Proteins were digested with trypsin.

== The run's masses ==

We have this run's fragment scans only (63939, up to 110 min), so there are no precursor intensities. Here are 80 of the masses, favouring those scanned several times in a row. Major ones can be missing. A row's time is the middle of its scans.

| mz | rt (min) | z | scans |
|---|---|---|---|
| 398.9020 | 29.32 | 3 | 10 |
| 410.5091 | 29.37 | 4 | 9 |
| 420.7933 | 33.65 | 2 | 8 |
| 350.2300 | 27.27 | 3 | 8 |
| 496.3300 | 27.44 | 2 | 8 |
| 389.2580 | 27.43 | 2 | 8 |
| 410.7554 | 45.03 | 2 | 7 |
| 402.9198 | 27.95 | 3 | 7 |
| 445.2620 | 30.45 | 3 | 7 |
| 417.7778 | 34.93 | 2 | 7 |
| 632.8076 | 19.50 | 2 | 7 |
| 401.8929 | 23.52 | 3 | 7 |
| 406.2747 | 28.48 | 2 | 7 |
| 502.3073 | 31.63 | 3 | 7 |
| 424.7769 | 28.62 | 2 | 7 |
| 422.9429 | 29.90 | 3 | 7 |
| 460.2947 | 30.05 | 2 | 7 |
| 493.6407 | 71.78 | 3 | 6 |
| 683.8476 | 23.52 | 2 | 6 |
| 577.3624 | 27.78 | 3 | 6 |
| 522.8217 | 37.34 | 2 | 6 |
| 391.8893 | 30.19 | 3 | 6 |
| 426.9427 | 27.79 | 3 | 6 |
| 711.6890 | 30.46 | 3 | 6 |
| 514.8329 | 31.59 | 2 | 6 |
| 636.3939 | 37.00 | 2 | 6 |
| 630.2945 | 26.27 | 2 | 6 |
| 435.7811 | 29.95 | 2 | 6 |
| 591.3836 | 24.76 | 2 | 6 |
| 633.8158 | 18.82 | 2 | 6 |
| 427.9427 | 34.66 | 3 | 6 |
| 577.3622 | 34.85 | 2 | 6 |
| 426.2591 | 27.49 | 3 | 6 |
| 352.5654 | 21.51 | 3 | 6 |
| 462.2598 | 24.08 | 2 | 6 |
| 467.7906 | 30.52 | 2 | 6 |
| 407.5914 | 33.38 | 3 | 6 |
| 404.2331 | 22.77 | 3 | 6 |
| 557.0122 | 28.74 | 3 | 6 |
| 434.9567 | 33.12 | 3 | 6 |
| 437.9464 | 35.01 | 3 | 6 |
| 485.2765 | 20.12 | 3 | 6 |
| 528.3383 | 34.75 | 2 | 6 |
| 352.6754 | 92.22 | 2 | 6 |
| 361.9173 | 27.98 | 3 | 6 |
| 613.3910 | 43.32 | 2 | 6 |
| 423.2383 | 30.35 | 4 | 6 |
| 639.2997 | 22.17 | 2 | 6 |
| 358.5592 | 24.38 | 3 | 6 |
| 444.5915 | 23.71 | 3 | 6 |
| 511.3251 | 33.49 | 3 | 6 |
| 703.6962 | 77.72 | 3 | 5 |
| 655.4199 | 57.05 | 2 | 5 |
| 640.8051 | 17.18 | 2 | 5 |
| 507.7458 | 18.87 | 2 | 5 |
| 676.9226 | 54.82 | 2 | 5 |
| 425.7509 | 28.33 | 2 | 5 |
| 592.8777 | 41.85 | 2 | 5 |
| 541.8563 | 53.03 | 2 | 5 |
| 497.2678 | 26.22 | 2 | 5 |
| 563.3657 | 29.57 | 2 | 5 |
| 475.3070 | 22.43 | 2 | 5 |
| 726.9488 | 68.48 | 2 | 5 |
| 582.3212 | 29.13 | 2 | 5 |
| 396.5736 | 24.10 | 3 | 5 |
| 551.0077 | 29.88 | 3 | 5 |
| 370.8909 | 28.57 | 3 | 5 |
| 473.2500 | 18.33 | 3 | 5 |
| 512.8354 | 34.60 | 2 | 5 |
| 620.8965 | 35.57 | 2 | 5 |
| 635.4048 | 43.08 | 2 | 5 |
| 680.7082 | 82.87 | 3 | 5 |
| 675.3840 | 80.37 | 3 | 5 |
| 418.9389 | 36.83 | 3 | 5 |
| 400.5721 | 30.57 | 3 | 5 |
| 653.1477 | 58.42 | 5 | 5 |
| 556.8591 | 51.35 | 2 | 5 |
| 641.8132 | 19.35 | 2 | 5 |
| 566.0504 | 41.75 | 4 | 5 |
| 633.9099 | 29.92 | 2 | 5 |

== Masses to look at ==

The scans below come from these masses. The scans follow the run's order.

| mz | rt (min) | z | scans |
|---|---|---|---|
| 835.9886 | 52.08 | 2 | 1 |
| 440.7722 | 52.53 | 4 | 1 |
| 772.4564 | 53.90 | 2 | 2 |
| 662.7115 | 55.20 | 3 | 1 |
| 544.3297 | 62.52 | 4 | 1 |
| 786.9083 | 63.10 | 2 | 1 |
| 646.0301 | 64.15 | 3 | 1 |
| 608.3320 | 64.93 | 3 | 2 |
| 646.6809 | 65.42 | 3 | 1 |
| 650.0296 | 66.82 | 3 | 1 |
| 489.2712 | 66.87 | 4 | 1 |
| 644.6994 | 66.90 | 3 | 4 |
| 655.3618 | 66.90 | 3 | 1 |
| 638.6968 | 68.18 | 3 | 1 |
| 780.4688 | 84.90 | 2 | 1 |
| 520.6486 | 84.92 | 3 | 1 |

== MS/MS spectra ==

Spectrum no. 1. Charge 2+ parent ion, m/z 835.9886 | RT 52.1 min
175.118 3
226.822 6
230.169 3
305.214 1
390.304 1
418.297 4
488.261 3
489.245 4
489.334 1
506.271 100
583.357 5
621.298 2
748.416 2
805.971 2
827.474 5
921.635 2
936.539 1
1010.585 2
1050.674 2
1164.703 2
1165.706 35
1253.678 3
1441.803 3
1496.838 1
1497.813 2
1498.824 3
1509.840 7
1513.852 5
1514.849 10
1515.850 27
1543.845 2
Annotated peaks: 175.118 [y1], 506.271 [y4], 621.298 [y5], 1253.678 [y8], 418.297 [b1], 489.334 [b2], 921.635 [b3], 1050.674 [b4], 1165.706 [b5], 583.357 [b5++], 488.261 [y4-H2O], 489.245 [y4-NH3], 390.304 [a1], 827.474 [precursor-NH3++], 748.416 [internal AK[+304.2071]ED], 305.214 [tag ion]
Peptide call: [+304.2071]-LAK[+304.2071]EDPSFR (confidence 99%)

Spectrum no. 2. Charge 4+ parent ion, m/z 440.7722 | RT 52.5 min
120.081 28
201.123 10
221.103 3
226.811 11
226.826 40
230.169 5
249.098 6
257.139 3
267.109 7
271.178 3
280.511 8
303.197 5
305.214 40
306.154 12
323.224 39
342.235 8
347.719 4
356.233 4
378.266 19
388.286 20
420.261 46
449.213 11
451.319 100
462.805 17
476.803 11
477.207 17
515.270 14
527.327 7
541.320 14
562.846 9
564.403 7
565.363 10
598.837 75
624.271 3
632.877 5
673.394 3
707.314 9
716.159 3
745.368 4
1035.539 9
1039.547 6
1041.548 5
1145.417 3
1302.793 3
Annotated peaks: 451.319 [y1], 564.403 [y2], 356.233 [b3++], 420.261 [b4++], 280.511 [b4+++], 476.803 [b5++], 541.320 [b6++], 598.837 [b7++], 347.719 [b3-NH3++], 305.214 [tag ion]
Peptide call: [+304.2071]-RHIQLEDLK[+304.2071] (confidence 99%)

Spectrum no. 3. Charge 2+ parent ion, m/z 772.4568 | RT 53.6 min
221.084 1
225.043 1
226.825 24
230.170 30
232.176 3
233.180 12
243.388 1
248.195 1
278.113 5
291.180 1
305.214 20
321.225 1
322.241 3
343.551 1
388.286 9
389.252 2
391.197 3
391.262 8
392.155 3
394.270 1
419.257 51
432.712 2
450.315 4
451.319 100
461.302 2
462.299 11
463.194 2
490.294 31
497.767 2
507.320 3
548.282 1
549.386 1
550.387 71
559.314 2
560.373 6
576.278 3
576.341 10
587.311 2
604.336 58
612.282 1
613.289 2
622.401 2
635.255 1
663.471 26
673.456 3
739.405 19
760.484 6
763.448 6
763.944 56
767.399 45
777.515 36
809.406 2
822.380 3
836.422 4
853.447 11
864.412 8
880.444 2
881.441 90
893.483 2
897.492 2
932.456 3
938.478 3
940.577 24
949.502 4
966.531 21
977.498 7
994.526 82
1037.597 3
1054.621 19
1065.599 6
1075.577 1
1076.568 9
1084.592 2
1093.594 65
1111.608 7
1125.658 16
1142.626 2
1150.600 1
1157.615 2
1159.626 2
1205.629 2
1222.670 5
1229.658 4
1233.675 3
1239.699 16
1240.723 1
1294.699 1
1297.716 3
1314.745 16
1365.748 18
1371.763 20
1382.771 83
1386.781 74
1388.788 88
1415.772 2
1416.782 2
Annotated peaks: 451.319 [y1], 550.387 [y2], 663.471 [y3], 777.515 [y4], 940.577 [y5], 1054.621 [y6], 1125.658 [y7], 419.257 [b1], 490.294 [b2], 604.336 [b3], 767.399 [b4], 881.441 [b5], 994.526 [b6], 1093.594 [b7], 760.484 [y4-NH3], 1037.597 [y6-NH3], 587.311 [b3-NH3], 864.412 [b5-NH3], 977.498 [b6-NH3], 1075.577 [b7-H2O], 1076.568 [b7-NH3], 391.262 [a1], 462.299 [a2], 576.341 [a3], 739.405 [a4], 853.447 [a5], 966.531 [a6], 1065.599 [a7], 763.448 [precursor-H2O++], 763.944 [precursor-NH3++], 278.113 [internal NY], 391.197 [internal YNI], 392.155 [internal NYN], 463.194 [internal ANYN], 305.214 [tag ion]
Peptide call: [+304.2071]-NANYNIVK[+304.2071] (confidence 99%)

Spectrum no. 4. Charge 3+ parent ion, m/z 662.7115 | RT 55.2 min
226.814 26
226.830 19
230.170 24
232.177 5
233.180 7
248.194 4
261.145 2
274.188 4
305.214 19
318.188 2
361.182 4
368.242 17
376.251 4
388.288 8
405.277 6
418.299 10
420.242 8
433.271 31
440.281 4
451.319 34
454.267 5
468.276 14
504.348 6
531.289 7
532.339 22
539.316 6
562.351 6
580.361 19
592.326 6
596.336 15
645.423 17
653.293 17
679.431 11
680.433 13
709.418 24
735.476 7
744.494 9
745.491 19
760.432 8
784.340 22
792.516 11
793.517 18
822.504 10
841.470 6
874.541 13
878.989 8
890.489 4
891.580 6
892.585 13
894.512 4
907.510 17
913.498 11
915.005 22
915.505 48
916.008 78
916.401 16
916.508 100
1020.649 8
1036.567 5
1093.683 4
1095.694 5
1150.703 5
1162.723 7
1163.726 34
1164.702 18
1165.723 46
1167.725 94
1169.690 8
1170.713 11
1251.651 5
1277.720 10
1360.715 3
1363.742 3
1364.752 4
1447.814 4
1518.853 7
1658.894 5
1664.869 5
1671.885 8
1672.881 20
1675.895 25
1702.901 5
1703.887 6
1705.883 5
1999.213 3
Annotated peaks: 735.476 [y3], 368.242 [y3++], 454.267 [y5++], 1036.567 [y6], 1277.720 [y8], 1447.814 [y10], 1518.853 [y11], 468.276 [b1], 539.316 [b2], 596.336 [b3], 709.418 [b4], 822.504 [b5], 1251.651 [b9], 440.281 [a1], 305.214 [tag ion]
Peptide call: [+304.2071]-YAGLIQEGDK[+304.2071]QR (confidence 90%)

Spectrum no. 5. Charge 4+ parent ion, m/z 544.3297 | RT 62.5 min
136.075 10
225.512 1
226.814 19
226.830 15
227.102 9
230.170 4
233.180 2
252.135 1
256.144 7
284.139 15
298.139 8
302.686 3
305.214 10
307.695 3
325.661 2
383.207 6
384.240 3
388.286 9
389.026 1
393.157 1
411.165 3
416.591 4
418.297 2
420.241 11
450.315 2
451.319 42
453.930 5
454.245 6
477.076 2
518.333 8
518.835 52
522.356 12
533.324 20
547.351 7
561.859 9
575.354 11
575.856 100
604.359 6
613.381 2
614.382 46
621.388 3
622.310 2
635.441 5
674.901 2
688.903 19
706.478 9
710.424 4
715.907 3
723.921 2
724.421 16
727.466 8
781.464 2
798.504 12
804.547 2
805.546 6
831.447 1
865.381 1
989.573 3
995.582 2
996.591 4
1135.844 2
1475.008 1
Annotated peaks: 451.319 [y1], 614.382 [y2], 307.695 [y2++], 727.466 [y3], 798.504 [y4], 420.241 [b1], 533.324 [b2], 604.359 [b3], 518.835 [b4++], 575.856 [b5++], 688.903 [b7++], 724.421 [b8++], 715.907 [b8-NH3++], 227.102 [internal PE], 298.139 [internal PEA], 547.351 [internal K[+304.2071]N], 136.075 [immonium Y], 305.214 [tag ion]
Peptide call: [+304.2071]-DLAK[+304.2071]NPEALYK[+304.2071] (confidence 99%)

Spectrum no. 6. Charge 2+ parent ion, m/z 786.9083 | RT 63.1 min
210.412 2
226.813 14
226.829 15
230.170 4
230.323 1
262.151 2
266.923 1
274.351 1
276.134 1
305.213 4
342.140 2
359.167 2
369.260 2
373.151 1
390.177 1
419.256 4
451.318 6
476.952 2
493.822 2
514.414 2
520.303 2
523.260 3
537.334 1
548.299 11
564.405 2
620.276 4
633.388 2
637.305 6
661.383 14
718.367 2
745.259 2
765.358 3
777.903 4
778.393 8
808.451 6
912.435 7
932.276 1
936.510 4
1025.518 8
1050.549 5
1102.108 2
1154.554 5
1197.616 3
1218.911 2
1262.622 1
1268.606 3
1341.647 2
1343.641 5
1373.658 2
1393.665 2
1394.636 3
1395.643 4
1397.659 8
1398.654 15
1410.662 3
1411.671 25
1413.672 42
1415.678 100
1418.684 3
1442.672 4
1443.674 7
Annotated peaks: 262.151 [y2], 523.260 [y4], 637.305 [y5], 765.358 [y6], 912.435 [y7], 1025.518 [y8], 1154.554 [y9], 419.256 [b1], 548.299 [b2], 661.383 [b3], 808.451 [b4], 936.510 [b5], 1050.549 [b6], 1197.616 [b7], 359.167 [y3-NH3], 620.276 [y5-NH3], 520.303 [a2], 633.388 [a3], 777.903 [precursor-H2O++], 778.393 [precursor-NH3++], 390.177 [internal FQN], 305.213 [tag ion]
Peptide call: [+304.2071]-NEIFQNFNSR (confidence 99%)

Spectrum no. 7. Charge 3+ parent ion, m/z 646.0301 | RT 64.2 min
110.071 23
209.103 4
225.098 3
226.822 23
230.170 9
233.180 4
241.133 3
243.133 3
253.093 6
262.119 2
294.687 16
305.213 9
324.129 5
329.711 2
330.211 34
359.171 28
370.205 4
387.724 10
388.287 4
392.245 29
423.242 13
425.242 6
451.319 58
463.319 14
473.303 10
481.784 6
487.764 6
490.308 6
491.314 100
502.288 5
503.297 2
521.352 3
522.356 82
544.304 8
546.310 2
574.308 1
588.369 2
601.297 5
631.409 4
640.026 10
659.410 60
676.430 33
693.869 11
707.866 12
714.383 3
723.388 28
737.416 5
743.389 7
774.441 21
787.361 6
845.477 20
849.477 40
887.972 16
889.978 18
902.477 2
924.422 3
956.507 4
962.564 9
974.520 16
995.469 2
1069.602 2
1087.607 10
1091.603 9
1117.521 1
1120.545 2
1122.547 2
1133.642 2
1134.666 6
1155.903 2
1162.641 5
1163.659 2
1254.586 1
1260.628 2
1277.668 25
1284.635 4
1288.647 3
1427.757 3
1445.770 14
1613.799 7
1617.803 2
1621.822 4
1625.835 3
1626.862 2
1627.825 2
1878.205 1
Annotated peaks: 451.319 [y1], 522.356 [y2], 330.211 [y3++], 774.441 [y4], 387.724 [y4++], 845.477 [y5], 423.242 [y5++], 974.520 [y6], 487.764 [y6++], 1087.607 [y7], 544.304 [y7++], 1445.770 [y10], 723.388 [y10++], 392.245 [b1], 491.314 [b2], 588.369 [b3], 659.410 [b4], 849.477 [b5], 962.564 [b6], 1091.603 [b7], 1162.641 [b8], 1277.668 [b9], 707.866 [b10++], 743.389 [b11++], 956.507 [y6-H2O], 1069.602 [y7-H2O], 1427.757 [y10-H2O], 714.383 [y10-H2O++], 473.303 [b2-H2O], 463.319 [a2], 631.409 [a4], 640.026 [precursor-H2O+++], 209.103 [internal HA], 225.098 [internal DH-CO], 243.133 [internal LE], 253.093 [internal DH], 262.119 [internal AW[+3.9949]], 324.129 [internal ADH], 359.171 [internal PAW[+3.9949]], 601.297 [internal PAW[+3.9949]LE], 110.071 [immonium H], 305.213 [tag ion]
Peptide call: [+304.2071]-SVPAW[+3.9949]LEADHAK[+304.2071] (confidence 80%) or something else (confidence 20%)

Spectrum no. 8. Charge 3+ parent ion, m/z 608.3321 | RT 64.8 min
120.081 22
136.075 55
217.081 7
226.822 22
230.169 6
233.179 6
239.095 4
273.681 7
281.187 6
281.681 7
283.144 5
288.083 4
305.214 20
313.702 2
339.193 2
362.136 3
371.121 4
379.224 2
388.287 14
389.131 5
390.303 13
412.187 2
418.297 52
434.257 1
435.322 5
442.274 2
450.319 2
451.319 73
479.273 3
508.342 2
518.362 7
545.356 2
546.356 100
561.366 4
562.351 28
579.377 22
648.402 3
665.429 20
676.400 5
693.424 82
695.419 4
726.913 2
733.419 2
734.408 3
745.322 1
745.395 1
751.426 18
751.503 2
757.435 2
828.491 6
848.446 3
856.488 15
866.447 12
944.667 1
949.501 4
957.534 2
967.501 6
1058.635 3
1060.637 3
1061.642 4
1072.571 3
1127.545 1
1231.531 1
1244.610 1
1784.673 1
Annotated peaks: 451.319 [y1], 579.377 [y2], 751.426 [y4], 866.447 [y5], 967.501 [y6], 418.297 [b1], 546.356 [b2], 693.424 [b3], 856.488 [b4], 957.534 [b5], 1072.571 [b6], 1244.610 [b8], 561.366 [y2-H2O], 562.351 [y2-NH3], 281.681 [y2-NH3++], 339.193 [y3-NH3++], 733.419 [y4-H2O], 848.446 [y5-H2O], 676.400 [b3-NH3], 390.303 [a1], 518.362 [a2], 665.429 [a3], 828.491 [a4], 217.081 [internal TN[+0.9840]], 288.083 [internal N[+0.9840]GD], 389.131 [internal TN[+0.9840]GD], 412.187 [internal FYT], 120.081 [immonium F], 136.075 [immonium Y], 305.214 [tag ion]
Peptide call: [+304.2071]-IQFYTN[+0.9840]GDQK[+304.2071] (confidence 99%)

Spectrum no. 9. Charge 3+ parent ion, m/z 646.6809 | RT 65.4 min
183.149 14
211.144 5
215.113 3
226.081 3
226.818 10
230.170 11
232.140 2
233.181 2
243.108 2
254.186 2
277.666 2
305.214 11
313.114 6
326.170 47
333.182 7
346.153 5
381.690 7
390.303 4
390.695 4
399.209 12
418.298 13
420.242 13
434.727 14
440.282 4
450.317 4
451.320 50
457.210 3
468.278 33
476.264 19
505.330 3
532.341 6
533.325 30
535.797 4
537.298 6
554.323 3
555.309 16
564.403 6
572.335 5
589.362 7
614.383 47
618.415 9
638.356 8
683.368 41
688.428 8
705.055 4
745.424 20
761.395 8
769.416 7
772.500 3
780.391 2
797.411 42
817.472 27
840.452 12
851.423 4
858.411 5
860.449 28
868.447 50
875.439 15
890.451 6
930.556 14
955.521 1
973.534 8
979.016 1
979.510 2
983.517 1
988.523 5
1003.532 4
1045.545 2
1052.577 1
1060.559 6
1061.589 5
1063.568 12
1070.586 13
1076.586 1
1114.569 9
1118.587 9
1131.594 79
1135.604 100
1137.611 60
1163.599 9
Annotated peaks: 451.320 [y1], 614.383 [y2], 745.424 [y3], 860.449 [y4], 973.534 [y5], 1070.586 [y6], 535.797 [y6++], 468.278 [b1], 555.309 [b2], 683.368 [b3], 797.411 [b4], 868.447 [b5], 955.521 [y5-H2O], 1052.577 [y6-H2O], 537.298 [b2-H2O], 780.391 [b4-NH3], 851.423 [b5-NH3], 440.282 [a1], 769.416 [a4], 840.452 [a5], 326.170 [internal PLD], 457.210 [internal PLDM], 305.214 [tag ion]
Peptide call: [+304.2071]-YSQNAPLDMYK[+304.2071] (confidence 99%)
Further peaks fit a co-eluting peptide: [+304.2071]-LNGVELMGR (2+), giving 232.140 [y2], 476.264 [y4], 532.341 [b2], 589.362 [b3], 688.428 [b4], 761.395 [y7], 817.472 [b5], 875.439 [y8], 930.556 [b6]

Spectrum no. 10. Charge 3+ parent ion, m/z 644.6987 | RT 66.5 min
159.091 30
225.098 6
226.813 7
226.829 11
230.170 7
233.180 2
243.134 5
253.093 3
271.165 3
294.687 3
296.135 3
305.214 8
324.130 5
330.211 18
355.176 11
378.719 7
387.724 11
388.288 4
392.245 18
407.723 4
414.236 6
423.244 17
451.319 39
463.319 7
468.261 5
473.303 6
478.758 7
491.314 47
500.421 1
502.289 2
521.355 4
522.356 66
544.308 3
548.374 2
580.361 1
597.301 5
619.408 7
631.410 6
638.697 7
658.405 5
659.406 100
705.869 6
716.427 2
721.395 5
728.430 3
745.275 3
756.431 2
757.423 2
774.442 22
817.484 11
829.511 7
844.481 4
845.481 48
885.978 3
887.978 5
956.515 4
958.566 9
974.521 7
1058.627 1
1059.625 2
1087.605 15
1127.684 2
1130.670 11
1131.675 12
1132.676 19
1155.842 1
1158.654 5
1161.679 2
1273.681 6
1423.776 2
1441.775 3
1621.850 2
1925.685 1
Annotated peaks: 451.319 [y1], 522.356 [y2], 330.211 [y3++], 774.442 [y4], 387.724 [y4++], 423.244 [y5++], 974.521 [y6], 544.308 [y7++], 1441.775 [y10], 721.395 [y10++], 392.245 [b1], 491.314 [b2], 659.406 [b4], 845.481 [b5], 958.566 [b6], 1087.605 [b7], 1158.654 [b8], 1273.681 [b9], 705.869 [b10++], 756.431 [y4-H2O], 378.719 [y4-H2O++], 414.236 [y5-H2O++], 956.515 [y6-H2O], 478.758 [y6-H2O++], 473.303 [b2-H2O], 463.319 [a2], 631.410 [a4], 817.484 [a5], 638.697 [precursor-H2O+++], 225.098 [internal DH-CO], 243.134 [internal LE], 253.093 [internal DH], 324.130 [internal ADH], 355.176 [internal PAW], 468.261 [internal PAWL], 597.301 [internal PAWLE], 159.091 [immonium W], 305.214 [tag ion]
Peptide call: [+304.2071]-SVPAWLEADHAK[+304.2071] (confidence 99%)

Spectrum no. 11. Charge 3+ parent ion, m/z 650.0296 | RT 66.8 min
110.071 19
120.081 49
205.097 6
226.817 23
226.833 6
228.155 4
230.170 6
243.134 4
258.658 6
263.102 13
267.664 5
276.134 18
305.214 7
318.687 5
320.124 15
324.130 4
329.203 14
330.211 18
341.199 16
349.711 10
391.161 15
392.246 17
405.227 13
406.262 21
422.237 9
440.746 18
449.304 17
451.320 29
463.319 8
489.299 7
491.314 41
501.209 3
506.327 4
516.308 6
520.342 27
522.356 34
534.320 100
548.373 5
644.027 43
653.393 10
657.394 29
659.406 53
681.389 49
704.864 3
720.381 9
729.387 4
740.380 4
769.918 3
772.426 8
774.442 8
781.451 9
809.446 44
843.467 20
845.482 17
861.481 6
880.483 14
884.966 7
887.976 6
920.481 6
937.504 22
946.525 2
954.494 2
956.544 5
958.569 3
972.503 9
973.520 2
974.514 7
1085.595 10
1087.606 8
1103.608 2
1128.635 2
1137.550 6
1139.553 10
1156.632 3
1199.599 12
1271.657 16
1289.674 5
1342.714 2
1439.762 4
Relative to scan 10, the neutral mass is about 15.99 Da heavier. Recurring here: scan 10's b1, b2, b4, y1, y2, y3++, y4 and y6. Shifted by that mass, divided by the ion's charge: scan 10's b5 to 861.481, b7 to 1103.608, b9 to 1289.674, y10++ to 729.387.
Annotated peaks: 451.320 [y1], 522.356 [y2], 330.211 [y3++], 774.442 [y4], 845.482 [y5], 974.514 [y6], 1087.606 [y7], 729.387 [y10++], 392.246 [b1], 491.314 [b2], 659.406 [b4], 861.481 [b5], 1103.608 [b7], 1289.674 [b9], 1342.714 [y9-H2O], 1439.762 [y10-H2O], 720.381 [y10-H2O++], 769.918 [y11-H2O++], 843.467 [b5-H2O], 956.544 [b6-H2O], 1085.595 [b7-H2O], 1156.632 [b8-H2O], 1271.657 [b9-H2O], 704.864 [b10-H2O++], 740.380 [b11-H2O++], 463.319 [a2], 644.027 [precursor-H2O+++], 324.130 [internal ADH], 110.071 [immonium H], 305.214 [tag ion]
Peptide call: [+304.2071]-SVPAW[+15.9949]LEADHAK[+304.2071] (confidence 55%) or [+304.2071]-SVP[+15.9949]AWLEADHAK[+304.2071] (confidence 10%) or something else (confidence 35%)

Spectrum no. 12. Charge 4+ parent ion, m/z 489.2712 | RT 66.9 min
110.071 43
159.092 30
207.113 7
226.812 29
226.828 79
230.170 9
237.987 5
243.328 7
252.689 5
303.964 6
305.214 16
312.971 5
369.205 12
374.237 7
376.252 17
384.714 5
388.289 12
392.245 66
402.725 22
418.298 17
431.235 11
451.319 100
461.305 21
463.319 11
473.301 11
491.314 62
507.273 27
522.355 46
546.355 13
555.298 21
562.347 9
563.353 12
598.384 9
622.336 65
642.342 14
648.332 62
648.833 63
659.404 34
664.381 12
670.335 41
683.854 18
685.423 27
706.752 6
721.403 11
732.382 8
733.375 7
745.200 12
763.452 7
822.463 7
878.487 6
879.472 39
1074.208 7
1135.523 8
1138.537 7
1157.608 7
Compared with scan 10, the neutral mass is about 21.98 Da heavier. Recurring here: that scan's b1, b2, b4, y1 and y2. Shifted by that mass, divided by the ion's charge: that scan's y7++ to 555.298, y10++ to 732.382.
Annotated peaks: 451.319 [y1], 522.355 [y2], 555.298 [y7++], 648.332 [y8++], 683.854 [y9++], 732.382 [y10++], 392.245 [b1], 491.314 [b2], 659.404 [b4], 473.301 [b2-H2O], 463.319 [a2], 110.071 [immonium H], 159.092 [immonium W], 305.214 [tag ion], 648.833 [y8++ 13C]
Peptide call: [+304.2071]-SVPAWLEADHAK[+304.2071], carrying a sodium ion in place of a proton (+21.982 Da) at an undetermined site (confidence 90%)

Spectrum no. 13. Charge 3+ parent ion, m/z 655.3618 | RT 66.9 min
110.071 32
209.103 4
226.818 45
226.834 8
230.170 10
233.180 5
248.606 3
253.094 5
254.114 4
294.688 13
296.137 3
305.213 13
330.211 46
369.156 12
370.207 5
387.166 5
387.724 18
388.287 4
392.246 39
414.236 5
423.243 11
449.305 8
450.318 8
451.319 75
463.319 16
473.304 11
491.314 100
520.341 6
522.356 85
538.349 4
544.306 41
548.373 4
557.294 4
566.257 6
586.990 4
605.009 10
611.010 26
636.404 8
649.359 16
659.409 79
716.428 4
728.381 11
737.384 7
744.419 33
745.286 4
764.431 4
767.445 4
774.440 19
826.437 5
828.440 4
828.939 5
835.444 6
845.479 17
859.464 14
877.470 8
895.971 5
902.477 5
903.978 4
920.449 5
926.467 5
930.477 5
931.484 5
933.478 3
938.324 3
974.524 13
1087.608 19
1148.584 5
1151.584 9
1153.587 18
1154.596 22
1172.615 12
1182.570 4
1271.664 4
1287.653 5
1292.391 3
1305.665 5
Compared with scan 10, the neutral mass is about 31.99 Da heavier. The peaks in common include that scan's y1, y2, y3++, y4, y4++, y5++, y6 and y7++. Moved by the same mass, divided by the ion's charge: that scan's b5 to 877.470, b9 to 1305.665, y10++ to 737.384.
Annotated peaks: 451.319 [y1], 522.356 [y2], 330.211 [y3++], 774.440 [y4], 387.724 [y4++], 845.479 [y5], 423.243 [y5++], 974.524 [y6], 1087.608 [y7], 544.306 [y7++], 737.384 [y10++], 392.246 [b1], 491.314 [b2], 659.409 [b4], 877.470 [b5], 1305.665 [b9], 414.236 [y5-H2O++], 728.381 [y10-H2O++], 473.304 [b2-H2O], 859.464 [b5-H2O], 1172.615 [b8-H2O], 1287.653 [b9-H2O], 463.319 [a2], 649.359 [precursor-H2O+++], 209.103 [internal HA], 253.094 [internal DH], 387.166 [internal PAW[+31.9898]], 110.071 [immonium H], 305.213 [tag ion]
Peptide call: [+304.2071]-SVPAW[+31.9898]LEADHAK[+304.2071] (confidence 85%) or something else (confidence 15%)

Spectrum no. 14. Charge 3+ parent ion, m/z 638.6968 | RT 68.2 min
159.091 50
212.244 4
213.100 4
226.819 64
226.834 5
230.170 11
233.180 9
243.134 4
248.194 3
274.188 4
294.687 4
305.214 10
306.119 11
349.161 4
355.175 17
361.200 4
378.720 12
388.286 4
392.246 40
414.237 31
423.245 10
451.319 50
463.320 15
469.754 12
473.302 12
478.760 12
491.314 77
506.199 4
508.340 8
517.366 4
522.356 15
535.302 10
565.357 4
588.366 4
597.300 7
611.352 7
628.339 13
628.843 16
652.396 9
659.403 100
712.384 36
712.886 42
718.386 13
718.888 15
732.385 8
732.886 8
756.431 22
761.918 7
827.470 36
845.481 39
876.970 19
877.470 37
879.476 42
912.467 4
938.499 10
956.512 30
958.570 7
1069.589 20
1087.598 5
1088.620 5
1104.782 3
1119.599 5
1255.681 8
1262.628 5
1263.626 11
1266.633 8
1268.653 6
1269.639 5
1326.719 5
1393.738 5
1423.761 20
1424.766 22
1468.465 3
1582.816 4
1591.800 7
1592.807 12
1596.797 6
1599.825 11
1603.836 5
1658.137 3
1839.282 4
Relative to scan 10, the neutral mass is about 18.01 Da lighter. The peaks in common include that scan's b1, b2, b4, b5, b6, b7, y1 and y2. Shifted by that mass, divided by the ion's charge: that scan's y4 to 756.431, y4++ to 378.720, y5++ to 414.237, y6 to 956.512, y7++ to 535.302.
Annotated peaks: 451.319 [y1], 522.356 [y2], 756.431 [y4], 378.720 [y4++], 827.470 [y5], 414.237 [y5++], 956.512 [y6], 478.760 [y6++], 1069.589 [y7], 535.302 [y7++], 628.339 [y8++], 1326.719 [y9], 1423.761 [y10], 712.384 [y10++], 761.918 [y11++], 392.246 [b1], 491.314 [b2], 588.366 [b3], 659.403 [b4], 845.481 [b5], 958.570 [b6], 1087.598 [b7], 732.385 [b11++], 938.499 [y6-H2O], 469.754 [y6-H2O++], 473.302 [b2-H2O], 463.320 [a2], 243.134 [internal LE], 306.119 [internal AD[-18.0106]H], 355.175 [internal PAW], 597.300 [internal PAWLE], 159.091 [immonium W], 305.214 [tag ion], 628.843 [y8++ 13C], 712.886 [y10++ 13C], 732.886 [b11++ 13C], 1424.766 [y10 13C]
Peptide call: [+304.2071]-SVPAWLEAD[-18.0106]HAK[+304.2071] (confidence 70%) or something else (confidence 30%)

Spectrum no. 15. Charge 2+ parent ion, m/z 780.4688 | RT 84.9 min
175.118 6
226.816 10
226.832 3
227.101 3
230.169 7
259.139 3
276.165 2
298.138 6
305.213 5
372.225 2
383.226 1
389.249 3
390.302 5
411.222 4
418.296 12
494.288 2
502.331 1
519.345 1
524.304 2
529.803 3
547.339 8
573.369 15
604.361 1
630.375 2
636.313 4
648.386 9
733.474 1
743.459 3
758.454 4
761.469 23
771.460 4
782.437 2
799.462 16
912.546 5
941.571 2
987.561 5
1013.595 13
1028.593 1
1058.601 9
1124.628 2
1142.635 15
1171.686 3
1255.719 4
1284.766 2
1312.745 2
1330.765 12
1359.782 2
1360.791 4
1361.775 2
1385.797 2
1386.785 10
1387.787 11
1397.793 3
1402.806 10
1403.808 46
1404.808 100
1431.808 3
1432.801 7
Annotated peaks: 175.118 [y1], 276.165 [y2], 389.249 [y3], 502.331 [y4], 573.369 [y5], 799.462 [y7], 912.546 [y8], 1013.595 [y9], 1142.635 [y10], 418.296 [b1], 547.339 [b2], 648.386 [b3], 761.469 [b4], 987.561 [b6], 1058.601 [b7], 1171.686 [b8], 1284.766 [b9], 259.139 [y2-NH3], 372.225 [y3-NH3], 782.437 [y7-NH3], 1124.628 [y10-H2O], 630.375 [b3-H2O], 743.459 [b4-H2O], 390.302 [a1], 519.345 [a2], 733.474 [a4], 771.460 [precursor-H2O++], 298.138 [internal PEA], 411.222 [internal LPEA], 524.304 [internal PEAIL], 305.213 [tag ion]
Peptide call: [+304.2071]-LETLPEAILTR (confidence 99%)

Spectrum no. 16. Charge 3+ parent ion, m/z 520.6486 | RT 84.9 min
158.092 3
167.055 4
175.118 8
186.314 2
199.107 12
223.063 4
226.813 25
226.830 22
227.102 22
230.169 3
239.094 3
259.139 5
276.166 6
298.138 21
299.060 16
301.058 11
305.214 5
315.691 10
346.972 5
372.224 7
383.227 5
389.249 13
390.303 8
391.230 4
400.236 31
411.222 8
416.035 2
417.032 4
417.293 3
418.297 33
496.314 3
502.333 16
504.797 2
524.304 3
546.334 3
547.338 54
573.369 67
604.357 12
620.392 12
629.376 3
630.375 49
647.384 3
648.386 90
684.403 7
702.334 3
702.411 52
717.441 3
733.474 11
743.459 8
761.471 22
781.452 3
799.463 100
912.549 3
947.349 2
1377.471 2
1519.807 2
Same neutral mass as scan 15, in a different charge state and at about the same time. Shared peaks include scan 15's b4, y1, y2, y3, y4, y5, y7 and y8.
Annotated peaks: 175.118 [y1], 276.166 [y2], 389.249 [y3], 502.333 [y4], 573.369 [y5], 702.411 [y6], 799.463 [y7], 400.236 [y7++], 912.549 [y8], 418.297 [b1], 547.338 [b2], 648.386 [b3], 761.471 [b4], 158.092 [y1-NH3], 259.139 [y2-NH3], 372.224 [y3-NH3], 684.403 [y6-H2O], 781.452 [y7-H2O], 391.230 [y7-H2O++], 630.375 [b3-H2O], 743.459 [b4-H2O], 390.303 [a1], 620.392 [a3], 733.474 [a4], 199.107 [internal PE-CO], 227.102 [internal PE], 298.138 [internal PEA], 411.222 [internal LPEA], 524.304 [internal PEAIL], 305.214 [tag ion]
Peptide call: [+304.2071]-LETLPEAILTR (confidence 99%)

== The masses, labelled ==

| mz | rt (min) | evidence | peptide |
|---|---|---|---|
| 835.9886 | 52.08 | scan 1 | [+304.2071]-LAK[+304.2071]EDPSFR |
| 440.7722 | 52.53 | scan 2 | [+304.2071]-RHIQLEDLK[+304.2071] |
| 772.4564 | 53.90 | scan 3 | [+304.2071]-NANYNIVK[+304.2071] |
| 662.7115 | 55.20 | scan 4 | [+304.2071]-YAGLIQEGDK[+304.2071]QR |
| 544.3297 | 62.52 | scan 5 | [+304.2071]-DLAK[+304.2071]NPEALYK[+304.2071] |
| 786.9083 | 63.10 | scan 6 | [+304.2071]-NEIFQNFNSR |
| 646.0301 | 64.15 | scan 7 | [+304.2071]-SVPAW[+3.9949]LEADHAK[+304.2071] (uncertain) |
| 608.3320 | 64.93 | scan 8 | [+304.2071]-IQFYTN[+0.9840]GDQK[+304.2071] |
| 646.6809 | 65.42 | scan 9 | [+304.2071]-YSQNAPLDMYK[+304.2071] |
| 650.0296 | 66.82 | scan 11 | [+304.2071]-SVPAW[+15.9949]LEADHAK[+304.2071] (uncertain) |
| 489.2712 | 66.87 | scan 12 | [+304.2071]-SVPAWLEADHAK[+304.2071] with a sodium ion in place of a proton (+21.982 Da) (unlocalised) |
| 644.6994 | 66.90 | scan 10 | [+304.2071]-SVPAWLEADHAK[+304.2071] |
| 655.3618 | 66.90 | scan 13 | [+304.2071]-SVPAW[+31.9898]LEADHAK[+304.2071] |
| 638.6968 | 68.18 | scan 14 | [+304.2071]-SVPAWLEAD[-18.0106]HAK[+304.2071] (uncertain) |
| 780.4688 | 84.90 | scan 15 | [+304.2071]-LETLPEAILTR |
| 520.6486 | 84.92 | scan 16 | [+304.2071]-LETLPEAILTR |